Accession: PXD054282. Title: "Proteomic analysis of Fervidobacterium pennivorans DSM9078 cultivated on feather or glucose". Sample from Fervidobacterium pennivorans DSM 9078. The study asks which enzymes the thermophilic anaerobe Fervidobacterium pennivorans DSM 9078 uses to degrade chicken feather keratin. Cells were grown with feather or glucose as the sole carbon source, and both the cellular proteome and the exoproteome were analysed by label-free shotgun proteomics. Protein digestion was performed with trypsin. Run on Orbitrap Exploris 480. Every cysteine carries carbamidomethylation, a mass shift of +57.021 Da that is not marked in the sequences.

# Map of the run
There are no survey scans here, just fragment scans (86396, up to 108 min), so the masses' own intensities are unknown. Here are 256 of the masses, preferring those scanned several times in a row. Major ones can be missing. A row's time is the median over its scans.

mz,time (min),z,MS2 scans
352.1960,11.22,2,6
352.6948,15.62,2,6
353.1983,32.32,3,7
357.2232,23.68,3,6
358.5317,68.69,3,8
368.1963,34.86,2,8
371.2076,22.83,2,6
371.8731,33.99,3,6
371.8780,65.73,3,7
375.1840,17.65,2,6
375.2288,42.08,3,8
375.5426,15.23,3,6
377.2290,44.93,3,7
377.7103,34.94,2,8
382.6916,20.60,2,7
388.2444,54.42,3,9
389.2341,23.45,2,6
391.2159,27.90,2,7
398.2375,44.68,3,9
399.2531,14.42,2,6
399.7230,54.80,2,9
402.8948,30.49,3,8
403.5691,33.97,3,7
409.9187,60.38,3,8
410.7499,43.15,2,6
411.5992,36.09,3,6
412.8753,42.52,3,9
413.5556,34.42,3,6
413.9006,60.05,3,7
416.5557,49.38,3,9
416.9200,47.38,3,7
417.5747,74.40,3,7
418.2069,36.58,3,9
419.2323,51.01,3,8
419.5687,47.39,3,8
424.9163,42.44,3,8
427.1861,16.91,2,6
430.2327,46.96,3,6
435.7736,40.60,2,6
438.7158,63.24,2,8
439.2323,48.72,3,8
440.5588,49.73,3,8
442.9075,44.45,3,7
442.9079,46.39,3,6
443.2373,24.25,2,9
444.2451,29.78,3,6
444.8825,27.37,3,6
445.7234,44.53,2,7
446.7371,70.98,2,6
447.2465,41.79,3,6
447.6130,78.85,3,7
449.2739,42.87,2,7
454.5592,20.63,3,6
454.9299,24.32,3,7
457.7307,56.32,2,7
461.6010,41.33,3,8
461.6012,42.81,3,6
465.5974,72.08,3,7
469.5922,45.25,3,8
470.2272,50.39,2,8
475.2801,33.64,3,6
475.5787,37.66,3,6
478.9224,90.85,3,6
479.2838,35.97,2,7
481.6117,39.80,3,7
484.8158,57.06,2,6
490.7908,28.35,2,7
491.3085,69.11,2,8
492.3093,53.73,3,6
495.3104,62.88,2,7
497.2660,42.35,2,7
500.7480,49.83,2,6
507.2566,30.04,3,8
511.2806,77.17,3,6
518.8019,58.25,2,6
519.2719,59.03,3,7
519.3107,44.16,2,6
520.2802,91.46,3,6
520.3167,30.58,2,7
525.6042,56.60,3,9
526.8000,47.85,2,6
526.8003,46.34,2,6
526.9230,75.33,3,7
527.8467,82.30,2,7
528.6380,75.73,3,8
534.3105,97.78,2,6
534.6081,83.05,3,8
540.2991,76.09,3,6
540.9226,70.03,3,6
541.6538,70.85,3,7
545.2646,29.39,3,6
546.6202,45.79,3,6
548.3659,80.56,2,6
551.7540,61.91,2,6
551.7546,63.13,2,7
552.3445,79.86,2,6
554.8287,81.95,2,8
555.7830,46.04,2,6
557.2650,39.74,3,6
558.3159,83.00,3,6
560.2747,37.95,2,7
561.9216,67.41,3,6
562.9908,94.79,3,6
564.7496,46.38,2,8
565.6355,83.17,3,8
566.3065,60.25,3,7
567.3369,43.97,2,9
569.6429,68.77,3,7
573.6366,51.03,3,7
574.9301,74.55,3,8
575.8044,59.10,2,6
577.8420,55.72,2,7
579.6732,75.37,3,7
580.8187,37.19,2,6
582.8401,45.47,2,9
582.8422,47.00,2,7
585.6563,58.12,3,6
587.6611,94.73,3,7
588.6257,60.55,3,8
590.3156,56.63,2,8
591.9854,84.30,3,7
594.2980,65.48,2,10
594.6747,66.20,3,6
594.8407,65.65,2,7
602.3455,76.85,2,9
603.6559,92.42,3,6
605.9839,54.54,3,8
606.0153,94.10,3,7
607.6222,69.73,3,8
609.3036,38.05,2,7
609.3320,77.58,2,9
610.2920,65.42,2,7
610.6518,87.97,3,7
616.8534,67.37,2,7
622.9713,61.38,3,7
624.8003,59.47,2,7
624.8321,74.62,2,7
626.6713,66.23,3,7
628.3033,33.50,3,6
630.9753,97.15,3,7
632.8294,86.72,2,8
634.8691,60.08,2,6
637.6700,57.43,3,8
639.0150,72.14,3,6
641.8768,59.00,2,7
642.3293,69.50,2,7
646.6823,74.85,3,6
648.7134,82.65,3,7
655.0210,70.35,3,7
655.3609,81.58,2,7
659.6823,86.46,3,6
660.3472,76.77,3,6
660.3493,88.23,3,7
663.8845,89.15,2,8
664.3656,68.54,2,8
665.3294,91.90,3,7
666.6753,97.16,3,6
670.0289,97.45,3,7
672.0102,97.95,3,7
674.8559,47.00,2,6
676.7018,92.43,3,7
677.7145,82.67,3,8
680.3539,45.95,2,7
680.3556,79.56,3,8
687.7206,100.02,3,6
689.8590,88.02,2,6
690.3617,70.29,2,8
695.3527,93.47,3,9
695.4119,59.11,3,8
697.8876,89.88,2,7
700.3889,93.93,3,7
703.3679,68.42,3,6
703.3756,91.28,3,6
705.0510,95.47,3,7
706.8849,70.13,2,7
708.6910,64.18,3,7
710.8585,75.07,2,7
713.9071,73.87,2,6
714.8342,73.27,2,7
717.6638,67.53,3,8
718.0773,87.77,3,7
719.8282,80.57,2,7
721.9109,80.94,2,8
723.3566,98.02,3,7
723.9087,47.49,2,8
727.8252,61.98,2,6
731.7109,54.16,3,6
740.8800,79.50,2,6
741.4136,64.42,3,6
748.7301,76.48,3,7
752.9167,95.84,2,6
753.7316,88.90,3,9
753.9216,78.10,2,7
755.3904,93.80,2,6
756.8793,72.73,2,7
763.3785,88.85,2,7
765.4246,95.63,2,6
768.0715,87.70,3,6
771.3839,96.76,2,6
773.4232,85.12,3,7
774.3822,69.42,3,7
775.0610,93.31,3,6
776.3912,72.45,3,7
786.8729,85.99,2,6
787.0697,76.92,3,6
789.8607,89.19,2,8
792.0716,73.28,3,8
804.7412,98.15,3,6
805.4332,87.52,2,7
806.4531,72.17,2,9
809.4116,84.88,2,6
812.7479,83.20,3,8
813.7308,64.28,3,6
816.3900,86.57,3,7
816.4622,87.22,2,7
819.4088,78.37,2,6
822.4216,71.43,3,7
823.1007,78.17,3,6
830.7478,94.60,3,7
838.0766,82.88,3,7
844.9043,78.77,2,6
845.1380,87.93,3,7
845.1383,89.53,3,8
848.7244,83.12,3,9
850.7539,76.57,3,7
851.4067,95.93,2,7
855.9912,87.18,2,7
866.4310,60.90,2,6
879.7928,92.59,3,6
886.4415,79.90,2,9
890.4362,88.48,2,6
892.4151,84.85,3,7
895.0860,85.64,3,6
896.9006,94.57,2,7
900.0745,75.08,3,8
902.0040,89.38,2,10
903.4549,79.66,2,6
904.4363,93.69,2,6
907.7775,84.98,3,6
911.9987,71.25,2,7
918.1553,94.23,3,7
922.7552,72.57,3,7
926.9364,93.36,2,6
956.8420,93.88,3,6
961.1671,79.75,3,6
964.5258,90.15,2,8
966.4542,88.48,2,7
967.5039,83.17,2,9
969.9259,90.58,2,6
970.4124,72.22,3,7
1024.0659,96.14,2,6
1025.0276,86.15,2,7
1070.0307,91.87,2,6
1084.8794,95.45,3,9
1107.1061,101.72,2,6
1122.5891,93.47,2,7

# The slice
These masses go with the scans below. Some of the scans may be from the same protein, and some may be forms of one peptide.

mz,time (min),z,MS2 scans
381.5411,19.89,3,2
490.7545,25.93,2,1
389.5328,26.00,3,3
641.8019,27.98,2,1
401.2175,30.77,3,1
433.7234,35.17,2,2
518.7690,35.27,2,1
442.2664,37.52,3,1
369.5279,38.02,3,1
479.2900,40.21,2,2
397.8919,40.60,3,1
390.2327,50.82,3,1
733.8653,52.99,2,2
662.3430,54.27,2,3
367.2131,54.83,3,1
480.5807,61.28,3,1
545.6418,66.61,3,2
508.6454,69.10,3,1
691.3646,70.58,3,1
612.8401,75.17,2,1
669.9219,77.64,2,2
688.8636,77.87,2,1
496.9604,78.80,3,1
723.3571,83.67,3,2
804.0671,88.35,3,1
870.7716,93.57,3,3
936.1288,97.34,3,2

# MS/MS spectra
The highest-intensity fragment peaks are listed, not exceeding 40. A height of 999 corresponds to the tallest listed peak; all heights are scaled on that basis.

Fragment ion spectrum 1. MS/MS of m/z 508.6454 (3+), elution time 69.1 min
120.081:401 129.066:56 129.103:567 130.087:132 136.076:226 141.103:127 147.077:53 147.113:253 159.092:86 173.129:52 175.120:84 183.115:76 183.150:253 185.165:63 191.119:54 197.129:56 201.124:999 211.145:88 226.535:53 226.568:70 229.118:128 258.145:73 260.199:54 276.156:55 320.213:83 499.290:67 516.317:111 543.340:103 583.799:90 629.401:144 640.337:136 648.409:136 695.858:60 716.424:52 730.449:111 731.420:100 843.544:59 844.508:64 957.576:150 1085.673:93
Leading candidate: DLPIKNLTIQQIK [99%]
Fragment annotation: y1-18 (129.103), y1-17 (130.087), y1 (147.113), int LP-28 (183.150), a2 (201.124), int LP (211.145), b2 (229.118), y2 (260.199), y4-17 (499.290), y4 (516.317), y9(2+) (543.340), y5 (629.401), y11(2+) (648.409), y6 (730.449), y8 (957.576), y9 (1085.673)

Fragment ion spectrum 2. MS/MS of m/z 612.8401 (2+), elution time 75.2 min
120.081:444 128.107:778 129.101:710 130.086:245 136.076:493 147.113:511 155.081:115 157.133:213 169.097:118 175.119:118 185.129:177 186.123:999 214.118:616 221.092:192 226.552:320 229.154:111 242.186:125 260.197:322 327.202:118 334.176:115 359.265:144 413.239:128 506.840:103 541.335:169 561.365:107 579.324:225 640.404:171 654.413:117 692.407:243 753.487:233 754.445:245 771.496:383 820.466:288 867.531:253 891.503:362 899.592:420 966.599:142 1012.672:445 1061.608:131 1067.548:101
Leading candidate: YGLAQLYQLR [99%]
Fragment annotation: Imm-Y (136.076), y1 (175.119), b2 (221.092), b3 (334.176), y4 (579.324), y5 (692.407), y6 (820.466), y7 (891.503), y9 (1061.608)

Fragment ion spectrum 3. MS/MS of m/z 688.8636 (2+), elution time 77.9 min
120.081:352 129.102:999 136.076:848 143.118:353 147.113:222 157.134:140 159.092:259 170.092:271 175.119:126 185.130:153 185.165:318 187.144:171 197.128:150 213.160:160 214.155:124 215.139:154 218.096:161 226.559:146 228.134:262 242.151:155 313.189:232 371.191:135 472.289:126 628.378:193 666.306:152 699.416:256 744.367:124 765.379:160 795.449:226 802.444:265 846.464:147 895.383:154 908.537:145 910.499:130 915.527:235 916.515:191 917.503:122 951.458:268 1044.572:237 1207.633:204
Leading candidate: IAQLWVEEFNK [99%]
Fragment annotation: Imm-F (120.081), y1-18 (129.102), y1 (147.113), a2 (157.134), Imm-W (159.092), b2 (185.130), b3 (313.189), y5 (666.306), y6 (765.379), y7 (951.458)

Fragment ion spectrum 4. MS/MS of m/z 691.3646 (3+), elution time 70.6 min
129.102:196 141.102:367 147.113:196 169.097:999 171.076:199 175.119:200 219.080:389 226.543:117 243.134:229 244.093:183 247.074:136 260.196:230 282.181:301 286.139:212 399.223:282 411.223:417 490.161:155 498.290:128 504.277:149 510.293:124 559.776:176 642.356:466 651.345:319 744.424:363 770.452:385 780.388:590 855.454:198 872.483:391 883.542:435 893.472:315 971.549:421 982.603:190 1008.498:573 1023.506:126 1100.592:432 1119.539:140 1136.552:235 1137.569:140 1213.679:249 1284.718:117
Leading candidate: IAQLWVEEFNKQNPDIK [40%]; else something else [60%]
Fragment annotation: y1-18 (129.102), y1 (147.113), y2 (260.196)

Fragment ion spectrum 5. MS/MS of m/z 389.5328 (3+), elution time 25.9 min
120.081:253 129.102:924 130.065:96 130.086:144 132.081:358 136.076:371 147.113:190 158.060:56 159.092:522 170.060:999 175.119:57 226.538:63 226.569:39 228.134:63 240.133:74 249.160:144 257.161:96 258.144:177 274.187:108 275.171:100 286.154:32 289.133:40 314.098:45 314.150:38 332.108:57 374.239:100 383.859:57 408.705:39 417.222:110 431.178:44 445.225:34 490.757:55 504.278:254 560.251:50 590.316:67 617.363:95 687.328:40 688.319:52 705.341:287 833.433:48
Leading candidate: WFKDSEVQK [99%]
Fragment annotation: Imm-F (120.081), y1-18 (129.102), y1-17 (130.086), y1 (147.113), Imm-W (159.092), y2-18 (257.161), y2-17 (258.144), y2 (275.171), int DSE-18 (314.098), int DSE (332.108), y3 (374.239), precursor-17(3+) (383.859), y7-17(2+) (408.705), y7(2+) (417.222), int DSEV (431.178), b3-17 (445.225), y8(2+) (490.757), b4-17 (560.251), y5 (590.316), y6-18 (687.328), y6-17 (688.319), y6 (705.341), y7 (833.433)

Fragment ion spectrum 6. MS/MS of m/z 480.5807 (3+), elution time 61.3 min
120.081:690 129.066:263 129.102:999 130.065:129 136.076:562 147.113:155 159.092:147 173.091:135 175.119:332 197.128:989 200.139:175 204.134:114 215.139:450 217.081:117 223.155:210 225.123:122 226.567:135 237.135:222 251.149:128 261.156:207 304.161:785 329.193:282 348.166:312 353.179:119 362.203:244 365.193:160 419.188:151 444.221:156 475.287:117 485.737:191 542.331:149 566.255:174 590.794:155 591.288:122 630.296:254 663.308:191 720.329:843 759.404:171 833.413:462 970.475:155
Leading candidate: EIQVHIGPFDER [99%]
Fragment annotation: Imm-F (120.081), y1 (175.119), a2 (215.139), int HI-28 (223.155), b2-18 (225.123), int VH (237.135), int HI (251.149), y2 (304.161), b3-18 (353.179), int QVH (365.193), y3 (419.188), y8(2+) (485.737), y4 (566.255), y10-17(2+) (590.794), y5 (663.308), y6 (720.329), y7 (833.413), y8 (970.475)

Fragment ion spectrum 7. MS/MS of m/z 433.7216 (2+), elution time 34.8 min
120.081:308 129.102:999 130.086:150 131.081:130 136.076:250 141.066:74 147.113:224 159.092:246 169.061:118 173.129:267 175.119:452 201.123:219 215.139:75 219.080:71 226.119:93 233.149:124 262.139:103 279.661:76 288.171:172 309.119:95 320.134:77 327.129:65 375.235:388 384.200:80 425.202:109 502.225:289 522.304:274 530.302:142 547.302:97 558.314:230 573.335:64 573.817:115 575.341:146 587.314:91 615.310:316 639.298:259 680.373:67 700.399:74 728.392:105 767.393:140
Leading candidate: EGGTFSIR [99%]
Fragment annotation: Imm-F (120.081), b2-18 (169.061), y1 (175.119), b4-18 (327.129), y3 (375.235), precursor-17(2+) (425.202), y4 (522.304), y6 (680.373)

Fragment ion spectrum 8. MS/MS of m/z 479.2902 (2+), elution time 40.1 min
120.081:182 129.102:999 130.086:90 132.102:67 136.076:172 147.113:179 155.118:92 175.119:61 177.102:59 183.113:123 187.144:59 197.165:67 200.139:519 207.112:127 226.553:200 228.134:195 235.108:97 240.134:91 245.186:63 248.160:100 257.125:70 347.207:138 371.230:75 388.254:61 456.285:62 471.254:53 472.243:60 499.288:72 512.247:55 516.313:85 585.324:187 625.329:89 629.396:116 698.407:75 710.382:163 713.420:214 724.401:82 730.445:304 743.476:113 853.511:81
Against scan 1, the neutral mass is about 566.35 Da lighter. Shared peaks include that scan's y1, y4, y5 and y6.
Leading candidate: NLTIQQIK [99%]
Fragment annotation: y1-18 (129.102), y1-17 (130.086), y1 (147.113), a2 (200.139), b2 (228.134), y3-17 (371.230), y3 (388.254), int TIQQ (471.254), y4-17 (499.288), y4 (516.313), y5 (629.396), y6-17 (713.420), y6 (730.445)

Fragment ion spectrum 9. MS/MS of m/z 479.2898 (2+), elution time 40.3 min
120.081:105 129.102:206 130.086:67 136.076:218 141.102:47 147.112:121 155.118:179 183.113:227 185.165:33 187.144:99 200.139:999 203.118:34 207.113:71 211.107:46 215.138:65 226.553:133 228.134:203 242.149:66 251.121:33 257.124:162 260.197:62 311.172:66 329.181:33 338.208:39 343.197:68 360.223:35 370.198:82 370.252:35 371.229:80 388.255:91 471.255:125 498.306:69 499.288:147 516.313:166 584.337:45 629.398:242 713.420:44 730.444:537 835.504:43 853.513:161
Same precursor as scan 8 and at about the same time. Recurring here: that scan's b2, y1, y3, y4, y5 and y6.
Leading candidate: NLTIQQIK [99%]
Fragment annotation: y1-18 (129.102), y1-17 (130.086), y1 (147.112), int LT-28 (187.144), a2 (200.139), b2-17 (211.107), int LT (215.138), b2 (228.134), int IQ (242.149), int QQ (257.124), y2 (260.197), b3-18 (311.172), b3 (329.181), int TIQ (343.197), y3-17 (371.229), y3 (388.255), int TIQQ (471.255), y4-18 (498.306), y4-17 (499.288), y4 (516.313), y5 (629.398), y6-17 (713.420), y6 (730.444)

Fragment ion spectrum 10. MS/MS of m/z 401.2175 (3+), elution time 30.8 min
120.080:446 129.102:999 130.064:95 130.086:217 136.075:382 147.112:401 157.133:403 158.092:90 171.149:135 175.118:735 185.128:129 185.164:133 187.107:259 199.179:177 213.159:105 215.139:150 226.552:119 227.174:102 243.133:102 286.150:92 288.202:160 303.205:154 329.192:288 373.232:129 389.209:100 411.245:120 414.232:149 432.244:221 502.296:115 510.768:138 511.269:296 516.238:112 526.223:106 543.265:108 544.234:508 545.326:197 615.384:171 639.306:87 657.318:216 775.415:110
Leading candidate: EREEILEGVK [99%]
Fragment annotation: y1-18 (129.102), y1-17 (130.086), y1 (147.112), b2 (286.150), y3 (303.205), y4-18 (414.232), y4 (432.244), a4 (516.238), b4-18 (526.223), b4 (544.234), y5 (545.326), b5-18 (639.306), b5 (657.318)

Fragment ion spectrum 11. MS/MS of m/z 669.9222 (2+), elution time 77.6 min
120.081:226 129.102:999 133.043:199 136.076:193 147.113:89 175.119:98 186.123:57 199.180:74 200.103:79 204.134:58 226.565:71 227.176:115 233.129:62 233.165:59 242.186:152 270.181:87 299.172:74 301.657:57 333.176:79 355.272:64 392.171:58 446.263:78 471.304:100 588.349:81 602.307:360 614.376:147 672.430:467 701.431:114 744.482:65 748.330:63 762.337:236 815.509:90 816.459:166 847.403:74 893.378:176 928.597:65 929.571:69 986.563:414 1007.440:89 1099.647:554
Leading candidate: QAVLLAPTTILAK [90%]
Fragment annotation: y1-18 (129.102), y1 (147.113), b2 (200.103), b3 (299.172)

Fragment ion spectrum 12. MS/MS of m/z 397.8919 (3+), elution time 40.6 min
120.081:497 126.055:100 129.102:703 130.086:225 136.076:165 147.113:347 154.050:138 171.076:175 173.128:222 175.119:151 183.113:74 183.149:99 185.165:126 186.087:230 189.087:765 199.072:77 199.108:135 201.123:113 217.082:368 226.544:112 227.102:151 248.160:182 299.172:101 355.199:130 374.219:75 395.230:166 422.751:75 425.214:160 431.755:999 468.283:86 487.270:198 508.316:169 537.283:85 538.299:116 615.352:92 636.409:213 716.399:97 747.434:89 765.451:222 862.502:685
Leading candidate: LSEPEKLFTK [99%]
Fragment annotation: Imm-F (120.081), y1-18 (129.102), y1-17 (130.086), y1 (147.113), a2 (173.128), b2-18 (183.113), int SE-28 (189.087), int SE-18 (199.072), int EP-28 (199.108), b2 (201.123), int SE (217.082), int EP (227.102), y2 (248.160), int PEK (355.199), y3 (395.230), y7-18(2+) (422.751), y7(2+) (431.755), int PEKL (468.283), y8-18(2+) (487.270), y4 (508.316), int PEKLF (615.352), y5 (636.409), int PEKLFT (716.399), y6-18 (747.434), y6 (765.451), y7 (862.502)

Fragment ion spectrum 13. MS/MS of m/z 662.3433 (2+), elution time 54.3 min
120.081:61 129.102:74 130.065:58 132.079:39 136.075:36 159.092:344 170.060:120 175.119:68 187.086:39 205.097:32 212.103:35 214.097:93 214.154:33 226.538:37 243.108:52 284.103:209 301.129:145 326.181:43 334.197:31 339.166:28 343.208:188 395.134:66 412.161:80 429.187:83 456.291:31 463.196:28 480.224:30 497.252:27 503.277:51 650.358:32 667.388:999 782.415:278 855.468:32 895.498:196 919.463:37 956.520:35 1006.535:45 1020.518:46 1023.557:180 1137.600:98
Leading candidate: WNQIDPNLPAR [99%]
Fragment annotation: Imm-W (159.092), y1 (175.119), int PN (212.103), int NQ (243.108), b2-17 (284.103), b2 (301.129), y3-17 (326.181), y6(2+) (334.197), y3 (343.208), b3-17 (412.161), b3 (429.187), y4 (456.291), y9-18(2+) (503.277), y6-17 (650.358), y6 (667.388), y7 (782.415), y8 (895.498), y9-17 (1006.535), y9 (1023.557), y10 (1137.600)

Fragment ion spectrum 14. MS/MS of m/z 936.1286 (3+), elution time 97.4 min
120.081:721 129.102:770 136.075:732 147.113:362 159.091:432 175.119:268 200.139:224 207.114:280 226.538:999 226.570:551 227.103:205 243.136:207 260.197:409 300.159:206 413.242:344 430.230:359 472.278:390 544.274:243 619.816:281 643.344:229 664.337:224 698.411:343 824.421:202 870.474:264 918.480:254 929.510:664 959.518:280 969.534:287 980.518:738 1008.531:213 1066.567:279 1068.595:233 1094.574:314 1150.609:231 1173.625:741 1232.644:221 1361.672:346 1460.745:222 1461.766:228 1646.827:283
Leading candidate: GSNTM(ox)LDIAQLWVEEFNKQNPDIK [90%]
Fragment annotation: Imm-F (120.081), y1-18 (129.102), y1 (147.113), Imm-W (159.091), y2 (260.197), int DIA (300.159), int LDIA (413.242), y4 (472.278), y19(2+) (1150.609), y10 (1232.644), y11 (1361.672), y12 (1460.745), y13 (1646.827)

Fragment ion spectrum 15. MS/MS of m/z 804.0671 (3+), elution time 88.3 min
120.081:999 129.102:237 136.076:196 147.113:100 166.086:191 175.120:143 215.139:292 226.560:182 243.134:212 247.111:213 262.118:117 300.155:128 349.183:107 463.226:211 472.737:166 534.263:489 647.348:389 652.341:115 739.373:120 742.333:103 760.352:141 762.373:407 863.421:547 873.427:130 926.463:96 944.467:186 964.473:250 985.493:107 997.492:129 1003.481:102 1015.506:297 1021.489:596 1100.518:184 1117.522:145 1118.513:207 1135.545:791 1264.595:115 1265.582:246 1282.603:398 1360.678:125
Leading candidate: LEGAGSSTGIAALFNGTTDIANSSR [99%]
Fragment annotation: Imm-F (120.081), y1 (175.120), a2 (215.139), b2 (243.134), int FN (262.118), b3 (300.155), y3 (349.183), y4 (463.226), y5 (534.263), y6 (647.348), b9-18 (742.333), b9 (760.352), y7 (762.373), y8 (863.421), b10 (873.427), b11-18 (926.463), b11 (944.467), y9 (964.473), b12-18 (997.492), y10-18 (1003.481), b12 (1015.506), y10 (1021.489), y11-18 (1117.522), y11-17 (1118.513), y12-18 (1264.595), y12-17 (1265.582), y12 (1282.603)

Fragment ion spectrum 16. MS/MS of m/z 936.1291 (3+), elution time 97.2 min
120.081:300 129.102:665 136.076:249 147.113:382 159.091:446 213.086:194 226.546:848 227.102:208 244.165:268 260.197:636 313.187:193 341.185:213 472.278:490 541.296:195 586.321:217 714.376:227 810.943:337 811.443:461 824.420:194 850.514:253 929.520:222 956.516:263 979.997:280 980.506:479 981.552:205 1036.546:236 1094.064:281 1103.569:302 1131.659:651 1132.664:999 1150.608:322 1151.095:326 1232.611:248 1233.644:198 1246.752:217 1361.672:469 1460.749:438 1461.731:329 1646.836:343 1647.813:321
Same precursor as scan 14 and at about the same time. Shared peaks include scan 14's y1, y2, y4, y11, y12, y13 and y19(2+).
Leading candidate: GSNTM(ox)LDIAQLWVEEFNKQNPDIK [99%]
Fragment annotation: Imm-F (120.081), y1-18 (129.102), y1 (147.113), Imm-W (159.091), int PD (213.086), y2 (260.197), int IAQ (313.187), y4 (472.278), y5 (586.321), y6 (714.376), y8 (956.516), y16(2+) (979.997), y16(2+) isotope (980.506), y17(2+) (1036.546), y18(2+) (1094.064), y9 (1103.569), y19(2+) (1150.608), y10 (1232.611), y11 (1361.672), y12 (1460.749), y13 (1646.836)

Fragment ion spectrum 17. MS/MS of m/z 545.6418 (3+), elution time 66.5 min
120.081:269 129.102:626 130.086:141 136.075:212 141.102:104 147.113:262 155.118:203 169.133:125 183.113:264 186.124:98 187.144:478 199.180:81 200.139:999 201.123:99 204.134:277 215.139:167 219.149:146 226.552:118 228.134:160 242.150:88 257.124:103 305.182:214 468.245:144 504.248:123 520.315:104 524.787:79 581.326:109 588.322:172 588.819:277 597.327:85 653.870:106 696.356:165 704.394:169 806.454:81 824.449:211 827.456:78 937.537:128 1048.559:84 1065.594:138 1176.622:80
Against scan 8, this peptide measures about 677.34 Da heavier. Shared peaks include that scan's b2 and y1. Moved by the same mass: that scan's y3 to 1065.594 (y9 here).
Leading candidate: NLTIQQIKDIYTGK [99%]
Fragment annotation: y1-18 (129.102), y1-17 (130.086), Imm-Y (136.075), y1 (147.113), y2-18 (186.124), int LT-28 (187.144), a2 (200.139), y2 (204.134), int LT (215.139), b2 (228.134), int IQ (242.150), int QQ (257.124), y3 (305.182), y4 (468.245), y9-17(2+) (524.787), y5 (581.326), y10-18(2+) (588.322), y10-17(2+) (588.819), y10(2+) (597.327), y11(2+) (653.870), y6 (696.356), y12(2+) (704.394), y7 (824.449), y8 (937.537), y9-17 (1048.559), y9 (1065.594), y10-17 (1176.622)

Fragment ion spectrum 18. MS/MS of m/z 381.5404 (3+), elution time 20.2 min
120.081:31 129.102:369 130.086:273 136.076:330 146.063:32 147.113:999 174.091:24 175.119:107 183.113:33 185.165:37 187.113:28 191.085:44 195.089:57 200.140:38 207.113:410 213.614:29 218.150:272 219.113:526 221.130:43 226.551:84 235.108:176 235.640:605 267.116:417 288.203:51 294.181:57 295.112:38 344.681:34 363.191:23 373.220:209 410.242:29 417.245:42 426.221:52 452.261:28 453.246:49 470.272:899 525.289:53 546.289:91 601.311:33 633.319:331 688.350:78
Leading candidate: GGQVIYVHNR [90%]
Fragment annotation: Imm-Y (136.076), y1 (175.119), y3(2+) (213.614), y5(2+) (344.681), y3 (426.221), y4 (525.289), y5 (688.350)

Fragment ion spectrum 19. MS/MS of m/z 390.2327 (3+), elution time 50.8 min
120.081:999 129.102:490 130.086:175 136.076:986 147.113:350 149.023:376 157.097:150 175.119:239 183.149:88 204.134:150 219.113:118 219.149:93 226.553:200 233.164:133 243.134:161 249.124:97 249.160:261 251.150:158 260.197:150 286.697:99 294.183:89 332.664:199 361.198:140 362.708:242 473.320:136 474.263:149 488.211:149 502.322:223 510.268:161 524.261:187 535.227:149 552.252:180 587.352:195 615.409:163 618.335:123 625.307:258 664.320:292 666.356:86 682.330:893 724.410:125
Leading candidate: IFALHLAAQGK [99%]
Fragment annotation: Imm-F (120.081), y1-18 (129.102), y1-17 (130.086), y1 (147.113), y2 (204.134), a2 (233.164), y6(2+) (294.183), y7(2+) (362.708), y5 (474.263), y6 (587.352), y7 (724.410)

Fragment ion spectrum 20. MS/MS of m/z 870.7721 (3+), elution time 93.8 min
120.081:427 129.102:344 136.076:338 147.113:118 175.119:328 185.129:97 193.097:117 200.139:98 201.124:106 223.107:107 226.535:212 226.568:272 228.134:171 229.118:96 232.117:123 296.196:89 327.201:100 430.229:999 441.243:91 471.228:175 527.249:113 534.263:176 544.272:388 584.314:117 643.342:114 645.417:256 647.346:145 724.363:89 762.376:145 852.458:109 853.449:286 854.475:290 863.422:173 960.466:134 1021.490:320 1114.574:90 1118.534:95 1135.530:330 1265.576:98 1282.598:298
Relative to scan 15, the neutral mass is about 200.12 Da heavier. Recurring here: that scan's y1, y5, y6, y7, y8, y10 and y12. Moved by the same mass: scan 15's b9 to 960.466 (b11 here).
Leading candidate: VTLEGAGSSTGIAALFNGTTDIANSSR [90%]
Fragment annotation: Imm-F (120.081), y1 (175.119), b2 (201.124), y4(2+) (232.117), b3-18 (296.196), y5 (534.263), y6 (647.346), y7 (762.376), y8 (863.422), b11 (960.466), y10 (1021.490), y11 (1135.530), y12-17 (1265.576), y12 (1282.598)

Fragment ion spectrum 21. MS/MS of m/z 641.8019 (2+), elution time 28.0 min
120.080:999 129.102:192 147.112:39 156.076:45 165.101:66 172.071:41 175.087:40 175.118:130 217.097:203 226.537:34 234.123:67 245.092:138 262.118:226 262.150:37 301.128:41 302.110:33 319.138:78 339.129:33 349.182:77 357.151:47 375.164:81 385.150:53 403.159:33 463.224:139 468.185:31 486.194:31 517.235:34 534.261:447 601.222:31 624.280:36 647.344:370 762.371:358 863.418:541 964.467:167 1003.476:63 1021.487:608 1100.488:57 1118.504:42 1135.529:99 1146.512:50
Relative to scan 15, the neutral mass is about 1127.59 Da lighter. Recurring here: that scan's y3, y4, y5, y6, y7, y8, y9 and y10.
Leading candidate: FNGTTDIANSSR [99%]
Fragment annotation: Imm-F (120.080), int NG (172.071), y1 (175.118), a2 (234.123), b2-17 (245.092), b2 (262.118), y2 (262.150), b3-18 (301.128), b3-17 (302.110), b3 (319.138), y3 (349.182), b4-17 (403.159), y4 (463.224), y5-17 (517.235), y5 (534.261), y6 (647.344), y7 (762.371), y8 (863.418), y9 (964.467), y10-18 (1003.476), y10 (1021.487), y11-17 (1118.504), y11 (1135.529)

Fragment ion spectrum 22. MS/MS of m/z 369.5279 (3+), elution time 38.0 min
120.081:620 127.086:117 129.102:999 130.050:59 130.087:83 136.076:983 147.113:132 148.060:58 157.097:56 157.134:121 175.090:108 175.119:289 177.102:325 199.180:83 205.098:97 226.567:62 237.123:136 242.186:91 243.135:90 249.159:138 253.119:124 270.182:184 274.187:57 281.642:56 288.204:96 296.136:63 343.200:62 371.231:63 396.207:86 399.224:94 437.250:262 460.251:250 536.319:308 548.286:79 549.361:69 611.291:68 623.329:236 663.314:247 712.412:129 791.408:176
Leading candidate: IAMKDMEIR [90%]
Fragment annotation: a2 (157.134), y1 (175.119), y2 (288.204), y6(2+) (396.207), y4 (548.286), y5 (663.314), y6 (791.408)

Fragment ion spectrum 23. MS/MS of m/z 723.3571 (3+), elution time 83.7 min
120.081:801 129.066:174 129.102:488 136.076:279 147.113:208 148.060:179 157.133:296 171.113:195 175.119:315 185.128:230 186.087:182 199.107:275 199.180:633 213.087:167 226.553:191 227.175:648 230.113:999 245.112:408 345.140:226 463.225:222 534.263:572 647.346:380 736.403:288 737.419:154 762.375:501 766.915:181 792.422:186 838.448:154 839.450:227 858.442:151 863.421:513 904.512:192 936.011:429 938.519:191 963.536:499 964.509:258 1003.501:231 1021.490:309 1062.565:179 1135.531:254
Against scan 15, this peptide measures about 242.13 Da lighter. The peaks in common include scan 15's y1, y4, y5, y6, y7, y8 and y10.
Leading candidate: GAGSSTGIAALFNGTTDIANSSR [90%]
Fragment annotation: Imm-F (120.081), b2 (129.066), y1 (175.119), b3 (186.087), y4 (463.225), y5 (534.263), y6 (647.346), y7 (762.375), y8 (863.421), y10 (1021.490), y11 (1135.531)

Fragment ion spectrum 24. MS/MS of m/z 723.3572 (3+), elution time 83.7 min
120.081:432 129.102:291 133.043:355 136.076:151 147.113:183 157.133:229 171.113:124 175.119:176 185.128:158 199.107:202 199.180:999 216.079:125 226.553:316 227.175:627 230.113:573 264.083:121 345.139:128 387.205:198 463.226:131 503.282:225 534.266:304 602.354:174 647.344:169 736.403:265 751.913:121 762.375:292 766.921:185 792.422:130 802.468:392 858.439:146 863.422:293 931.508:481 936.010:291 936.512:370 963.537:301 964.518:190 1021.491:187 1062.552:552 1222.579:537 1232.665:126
The same precursor as scan 23 and at about the same time. Recurring here: scan 23's y1, y4, y5, y6, y7, y8 and y10.
Leading candidate: GAGSSTGIAALFNGTTDIANSSR [90%]
Fragment annotation: Imm-F (120.081), y1 (175.119), y4 (463.226), y5 (534.266), y6 (647.344), y7 (762.375), y8 (863.422), y10 (1021.491)

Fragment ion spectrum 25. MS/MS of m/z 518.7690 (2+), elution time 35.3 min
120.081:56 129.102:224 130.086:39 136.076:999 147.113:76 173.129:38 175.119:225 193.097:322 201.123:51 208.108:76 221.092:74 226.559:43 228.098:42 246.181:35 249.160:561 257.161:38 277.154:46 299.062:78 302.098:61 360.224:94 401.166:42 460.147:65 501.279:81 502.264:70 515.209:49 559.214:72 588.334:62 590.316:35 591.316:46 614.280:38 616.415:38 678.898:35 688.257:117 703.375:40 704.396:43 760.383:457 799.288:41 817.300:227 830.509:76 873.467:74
Leading candidate: YIGDEVNVK [99%]
Fragment annotation: y1-18 (129.102), y1-17 (130.086), Imm-Y (136.076), y1 (147.113), y2 (246.181), a2 (249.160), b2 (277.154), int GDE (302.098), y3 (360.224), int GDEV (401.166), y5 (588.334), y7 (760.383), y8 (873.467)

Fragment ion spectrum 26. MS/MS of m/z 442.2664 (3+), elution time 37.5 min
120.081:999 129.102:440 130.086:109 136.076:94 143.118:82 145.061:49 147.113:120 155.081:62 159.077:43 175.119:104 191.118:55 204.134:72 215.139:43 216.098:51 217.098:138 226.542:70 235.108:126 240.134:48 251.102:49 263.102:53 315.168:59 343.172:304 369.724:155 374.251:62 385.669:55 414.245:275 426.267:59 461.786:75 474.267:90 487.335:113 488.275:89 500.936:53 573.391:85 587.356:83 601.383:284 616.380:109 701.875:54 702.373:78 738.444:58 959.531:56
Compared with scan 19, this peptide measures about 156.10 Da heavier. Shared peaks include that scan's y1, y2, y5 and y6.
Leading candidate: RIFALHLAAQGK [99%]
Fragment annotation: Imm-F (120.081), y1-18 (129.102), y1-17 (130.086), y1 (147.113), y2 (204.134), y3-17 (315.168), b6(2+) (369.724), b7(2+) (426.267), b8(2+) (461.786), y5 (474.267), a5 (573.391), y6 (587.356), b5 (601.383), b6 (738.444)

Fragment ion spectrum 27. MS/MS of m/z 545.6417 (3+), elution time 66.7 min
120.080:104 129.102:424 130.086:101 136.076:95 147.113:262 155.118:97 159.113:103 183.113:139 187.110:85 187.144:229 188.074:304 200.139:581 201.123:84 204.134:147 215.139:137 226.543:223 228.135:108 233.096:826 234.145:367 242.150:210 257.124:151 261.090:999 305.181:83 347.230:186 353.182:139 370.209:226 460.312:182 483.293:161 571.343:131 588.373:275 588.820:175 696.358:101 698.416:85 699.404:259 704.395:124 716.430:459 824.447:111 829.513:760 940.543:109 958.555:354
Same precursor as scan 17 and at about the same time. The peaks in common include scan 17's b2, y1, y2, y3, y6, y7 and y12(2+).
Leading candidate: NLTIQQIKDIYTGK [90%]
Fragment annotation: y1-18 (129.102), y1-17 (130.086), Imm-Y (136.076), y1 (147.113), y2-17 (187.110), a2 (200.139), y2 (204.134), b2 (228.135), y3 (305.181), int IQQ (370.209), int IQQI (483.293), y10-17(2+) (588.820), y6 (696.358), y12(2+) (704.395), y7 (824.447)

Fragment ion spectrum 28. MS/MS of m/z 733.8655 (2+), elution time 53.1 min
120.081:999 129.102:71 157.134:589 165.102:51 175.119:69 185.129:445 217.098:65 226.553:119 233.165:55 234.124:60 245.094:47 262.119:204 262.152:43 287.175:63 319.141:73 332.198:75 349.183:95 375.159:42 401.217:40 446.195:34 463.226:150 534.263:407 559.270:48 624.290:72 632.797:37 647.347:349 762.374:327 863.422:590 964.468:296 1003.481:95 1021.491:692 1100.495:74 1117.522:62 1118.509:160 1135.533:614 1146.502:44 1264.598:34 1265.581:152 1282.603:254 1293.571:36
Against scan 21, the neutral mass is about 184.13 Da heavier. Recurring here: scan 21's y4, y5, y6, y7, y8, y9, y10 and y11.
Leading candidate: ALFNGTTDIANSSR [99%]
Fragment annotation: Imm-F (120.081), a2 (157.134), y1 (175.119), b2 (185.129), int FN-28 (234.124), int FN (262.119), y2 (262.152), int FNG (319.141), b3 (332.198), y3 (349.183), y4-17 (446.195), y4 (463.226), y5 (534.263), y11-18(2+) (559.270), y12-18(2+) (632.797), y6 (647.347), y7 (762.374), y8 (863.422), y9 (964.468), y10-18 (1003.481), y10 (1021.491), y11-18 (1117.522), y11-17 (1118.509), y11 (1135.533), y12-18 (1264.598), y12-17 (1265.581), y12 (1282.603)

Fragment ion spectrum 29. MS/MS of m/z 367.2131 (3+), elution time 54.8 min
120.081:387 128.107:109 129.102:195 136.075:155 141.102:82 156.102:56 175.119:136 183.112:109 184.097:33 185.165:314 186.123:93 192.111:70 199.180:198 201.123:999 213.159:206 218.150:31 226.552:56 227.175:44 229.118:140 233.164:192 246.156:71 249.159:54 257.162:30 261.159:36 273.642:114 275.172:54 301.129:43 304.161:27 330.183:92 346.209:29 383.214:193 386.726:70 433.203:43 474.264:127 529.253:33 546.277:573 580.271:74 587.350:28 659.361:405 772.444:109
Leading candidate: DLVLIYHAR [99%]
Fragment annotation: Imm-Y (136.075), y1 (175.119), int LV-28 (185.165), y3(2+) (192.111), int LI-28 (199.180), a2 (201.123), int LV (213.159), int LI (227.175), b2 (229.118), y2 (246.156), y4(2+) (273.642), int YH (301.129), y5(2+) (330.183), y3 (383.214), y6(2+) (386.726), y4-17 (529.253), y4 (546.277), y5 (659.361), y6 (772.444)

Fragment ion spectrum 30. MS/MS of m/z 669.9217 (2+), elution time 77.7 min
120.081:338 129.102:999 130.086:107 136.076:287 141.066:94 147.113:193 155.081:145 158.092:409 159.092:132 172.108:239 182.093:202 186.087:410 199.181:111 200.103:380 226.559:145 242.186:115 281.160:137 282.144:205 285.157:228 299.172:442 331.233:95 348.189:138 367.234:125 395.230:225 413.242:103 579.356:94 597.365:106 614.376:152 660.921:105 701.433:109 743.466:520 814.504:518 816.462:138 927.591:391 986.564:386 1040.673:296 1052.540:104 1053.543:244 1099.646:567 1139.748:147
The same precursor as scan 11 and at about the same time. The peaks in common include that scan's b2, b3 and y1.
Leading candidate: QAVLLAPTTILAK [99%]
Fragment annotation: y1-18 (129.102), y1-17 (130.086), y1 (147.113), a2 (172.108), b2-18 (182.093), b2 (200.103), b3-18 (281.160), b3-17 (282.144), b3 (299.172), y3 (331.233), b4-17 (395.230), int PTTI (413.242), b6-17 (579.356), int PTTILA (597.365), precursor-18(2+) (660.921), y7 (743.466), y8 (814.504), y9 (927.591), y10 (1040.673), y11 (1139.748)

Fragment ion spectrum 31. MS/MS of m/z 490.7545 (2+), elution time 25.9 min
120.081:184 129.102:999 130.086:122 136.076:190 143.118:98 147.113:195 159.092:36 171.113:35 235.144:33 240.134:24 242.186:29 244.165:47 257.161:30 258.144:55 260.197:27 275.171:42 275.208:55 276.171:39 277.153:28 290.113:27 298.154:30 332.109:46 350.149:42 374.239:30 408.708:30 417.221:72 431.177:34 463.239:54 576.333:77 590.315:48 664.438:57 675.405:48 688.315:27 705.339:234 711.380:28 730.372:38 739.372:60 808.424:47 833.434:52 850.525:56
Relative to scan 5, the neutral mass is about 186.08 Da lighter. The peaks in common include scan 5's y1, y2, y3, y5, y6, y7 and y7(2+).
Leading candidate: FKDSEVQK [99%]
Fragment annotation: Imm-F (120.081), y1-18 (129.102), y1-17 (130.086), y1 (147.113), y2-18 (257.161), y2-17 (258.144), y2 (275.171), b2 (276.171), int DSE (332.109), y3 (374.239), y7-17(2+) (408.708), y7(2+) (417.221), int DSEV (431.177), y5 (590.315), y6-17 (688.315), y6 (705.339), y7 (833.434)

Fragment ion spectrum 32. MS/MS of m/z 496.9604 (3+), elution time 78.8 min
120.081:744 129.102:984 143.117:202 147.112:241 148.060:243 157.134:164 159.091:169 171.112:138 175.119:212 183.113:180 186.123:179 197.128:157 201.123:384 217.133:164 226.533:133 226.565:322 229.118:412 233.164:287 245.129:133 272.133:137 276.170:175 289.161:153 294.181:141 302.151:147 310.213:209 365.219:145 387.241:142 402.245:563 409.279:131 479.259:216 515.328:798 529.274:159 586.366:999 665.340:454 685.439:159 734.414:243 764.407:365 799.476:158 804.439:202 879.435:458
Leading candidate: FKPFGINVALLNR [99%]
Fragment annotation: Imm-F (120.081), y1 (175.119), y2-17 (272.133), b2 (276.170), y2 (289.161), int PFG (302.151), y3 (402.245), b9-17(2+) (479.259), y4 (515.328), int PFGIN (529.274), y5 (586.366), y6 (685.439), y7 (799.476), b7 (804.439)
Likely also present: LDVWNAFK [z=2] - y1 (147.112), b2 (229.118), y2 (294.181), y3 (365.219), y5 (665.340), y6 (764.407), y7 (879.435)

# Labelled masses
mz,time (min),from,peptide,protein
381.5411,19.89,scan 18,GGQVIYVHNR,mfd
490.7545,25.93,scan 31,FKDSEVQK,Phosphate-binding protein (H9UEA4)
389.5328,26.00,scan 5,WFKDSEVQK,Phosphate-binding protein (H9UEA4)
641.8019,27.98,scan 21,FNGTTDIANSSR,Phosphate-binding protein (H9UEA4)
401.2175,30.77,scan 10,EREEILEGVK,mfd
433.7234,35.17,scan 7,EGGTFSIR,mfd
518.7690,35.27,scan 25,YIGDEVNVK,mfd
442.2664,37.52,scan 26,RIFALHLAAQGK,mfd
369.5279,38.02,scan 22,IAMKDMEIR,mfd
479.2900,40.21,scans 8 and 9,NLTIQQIK,Phosphate-binding protein (H9UEA4)
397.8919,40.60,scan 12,LSEPEKLFTK,mfd
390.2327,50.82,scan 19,IFALHLAAQGK,mfd
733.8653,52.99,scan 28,ALFNGTTDIANSSR,Phosphate-binding protein (H9UEA4)
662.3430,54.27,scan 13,WNQIDPNLPAR,Phosphate-binding protein (H9UEA4)
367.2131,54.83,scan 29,DLVLIYHAR,mfd
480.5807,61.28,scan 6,EIQVHIGPFDER,mfd
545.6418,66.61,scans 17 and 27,NLTIQQIKDIYTGK,Phosphate-binding protein (H9UEA4)
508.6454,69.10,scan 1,DLPIKNLTIQQIK,Phosphate-binding protein (H9UEA4)
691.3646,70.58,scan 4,IAQLWVEEFNKQNPDIK (only a guess),"Phosphate-binding protein (H9UEA4), if the peptide is right"
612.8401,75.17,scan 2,YGLAQLYQLR,mfd
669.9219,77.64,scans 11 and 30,QAVLLAPTTILAK,mfd
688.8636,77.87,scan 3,IAQLWVEEFNK,Phosphate-binding protein (H9UEA4)
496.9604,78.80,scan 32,FKPFGINVALLNR,mfd
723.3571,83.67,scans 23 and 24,GAGSSTGIAALFNGTTDIANSSR,Phosphate-binding protein (H9UEA4)
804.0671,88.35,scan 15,LEGAGSSTGIAALFNGTTDIANSSR,Phosphate-binding protein (H9UEA4)
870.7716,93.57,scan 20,VTLEGAGSSTGIAALFNGTTDIANSSR,Phosphate-binding protein (H9UEA4)
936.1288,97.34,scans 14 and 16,GSNTM(ox)LDIAQLWVEEFNKQNPDIK,Phosphate-binding protein (H9UEA4)

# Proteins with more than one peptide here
- Scans 1, 3, 5, 8, 9, 13, 14, 15, 16, 17, 20, 21, 23, 24, 27, 28 and 31: 13 peptides of Phosphate-binding protein (Ferpe_1794, H9UEA4). These scans cover residues 27-86, 111-129 and 133-143 of its 275 residues. Scan 4 may belong here too.
- Scans 2, 6, 7, 10, 11, 12, 18, 19, 22, 25, 26, 29, 30 and 32: 13 peptides of Transcription-repair-coupling factor (mfd, H9UEY5). These scans cover residues 47-58, 91-100, 111-118, 343-351, 377-385, 461-473, 483-495, 501-510, 594-605, 618-627, 700-709 and 752-760 of its 929 residues.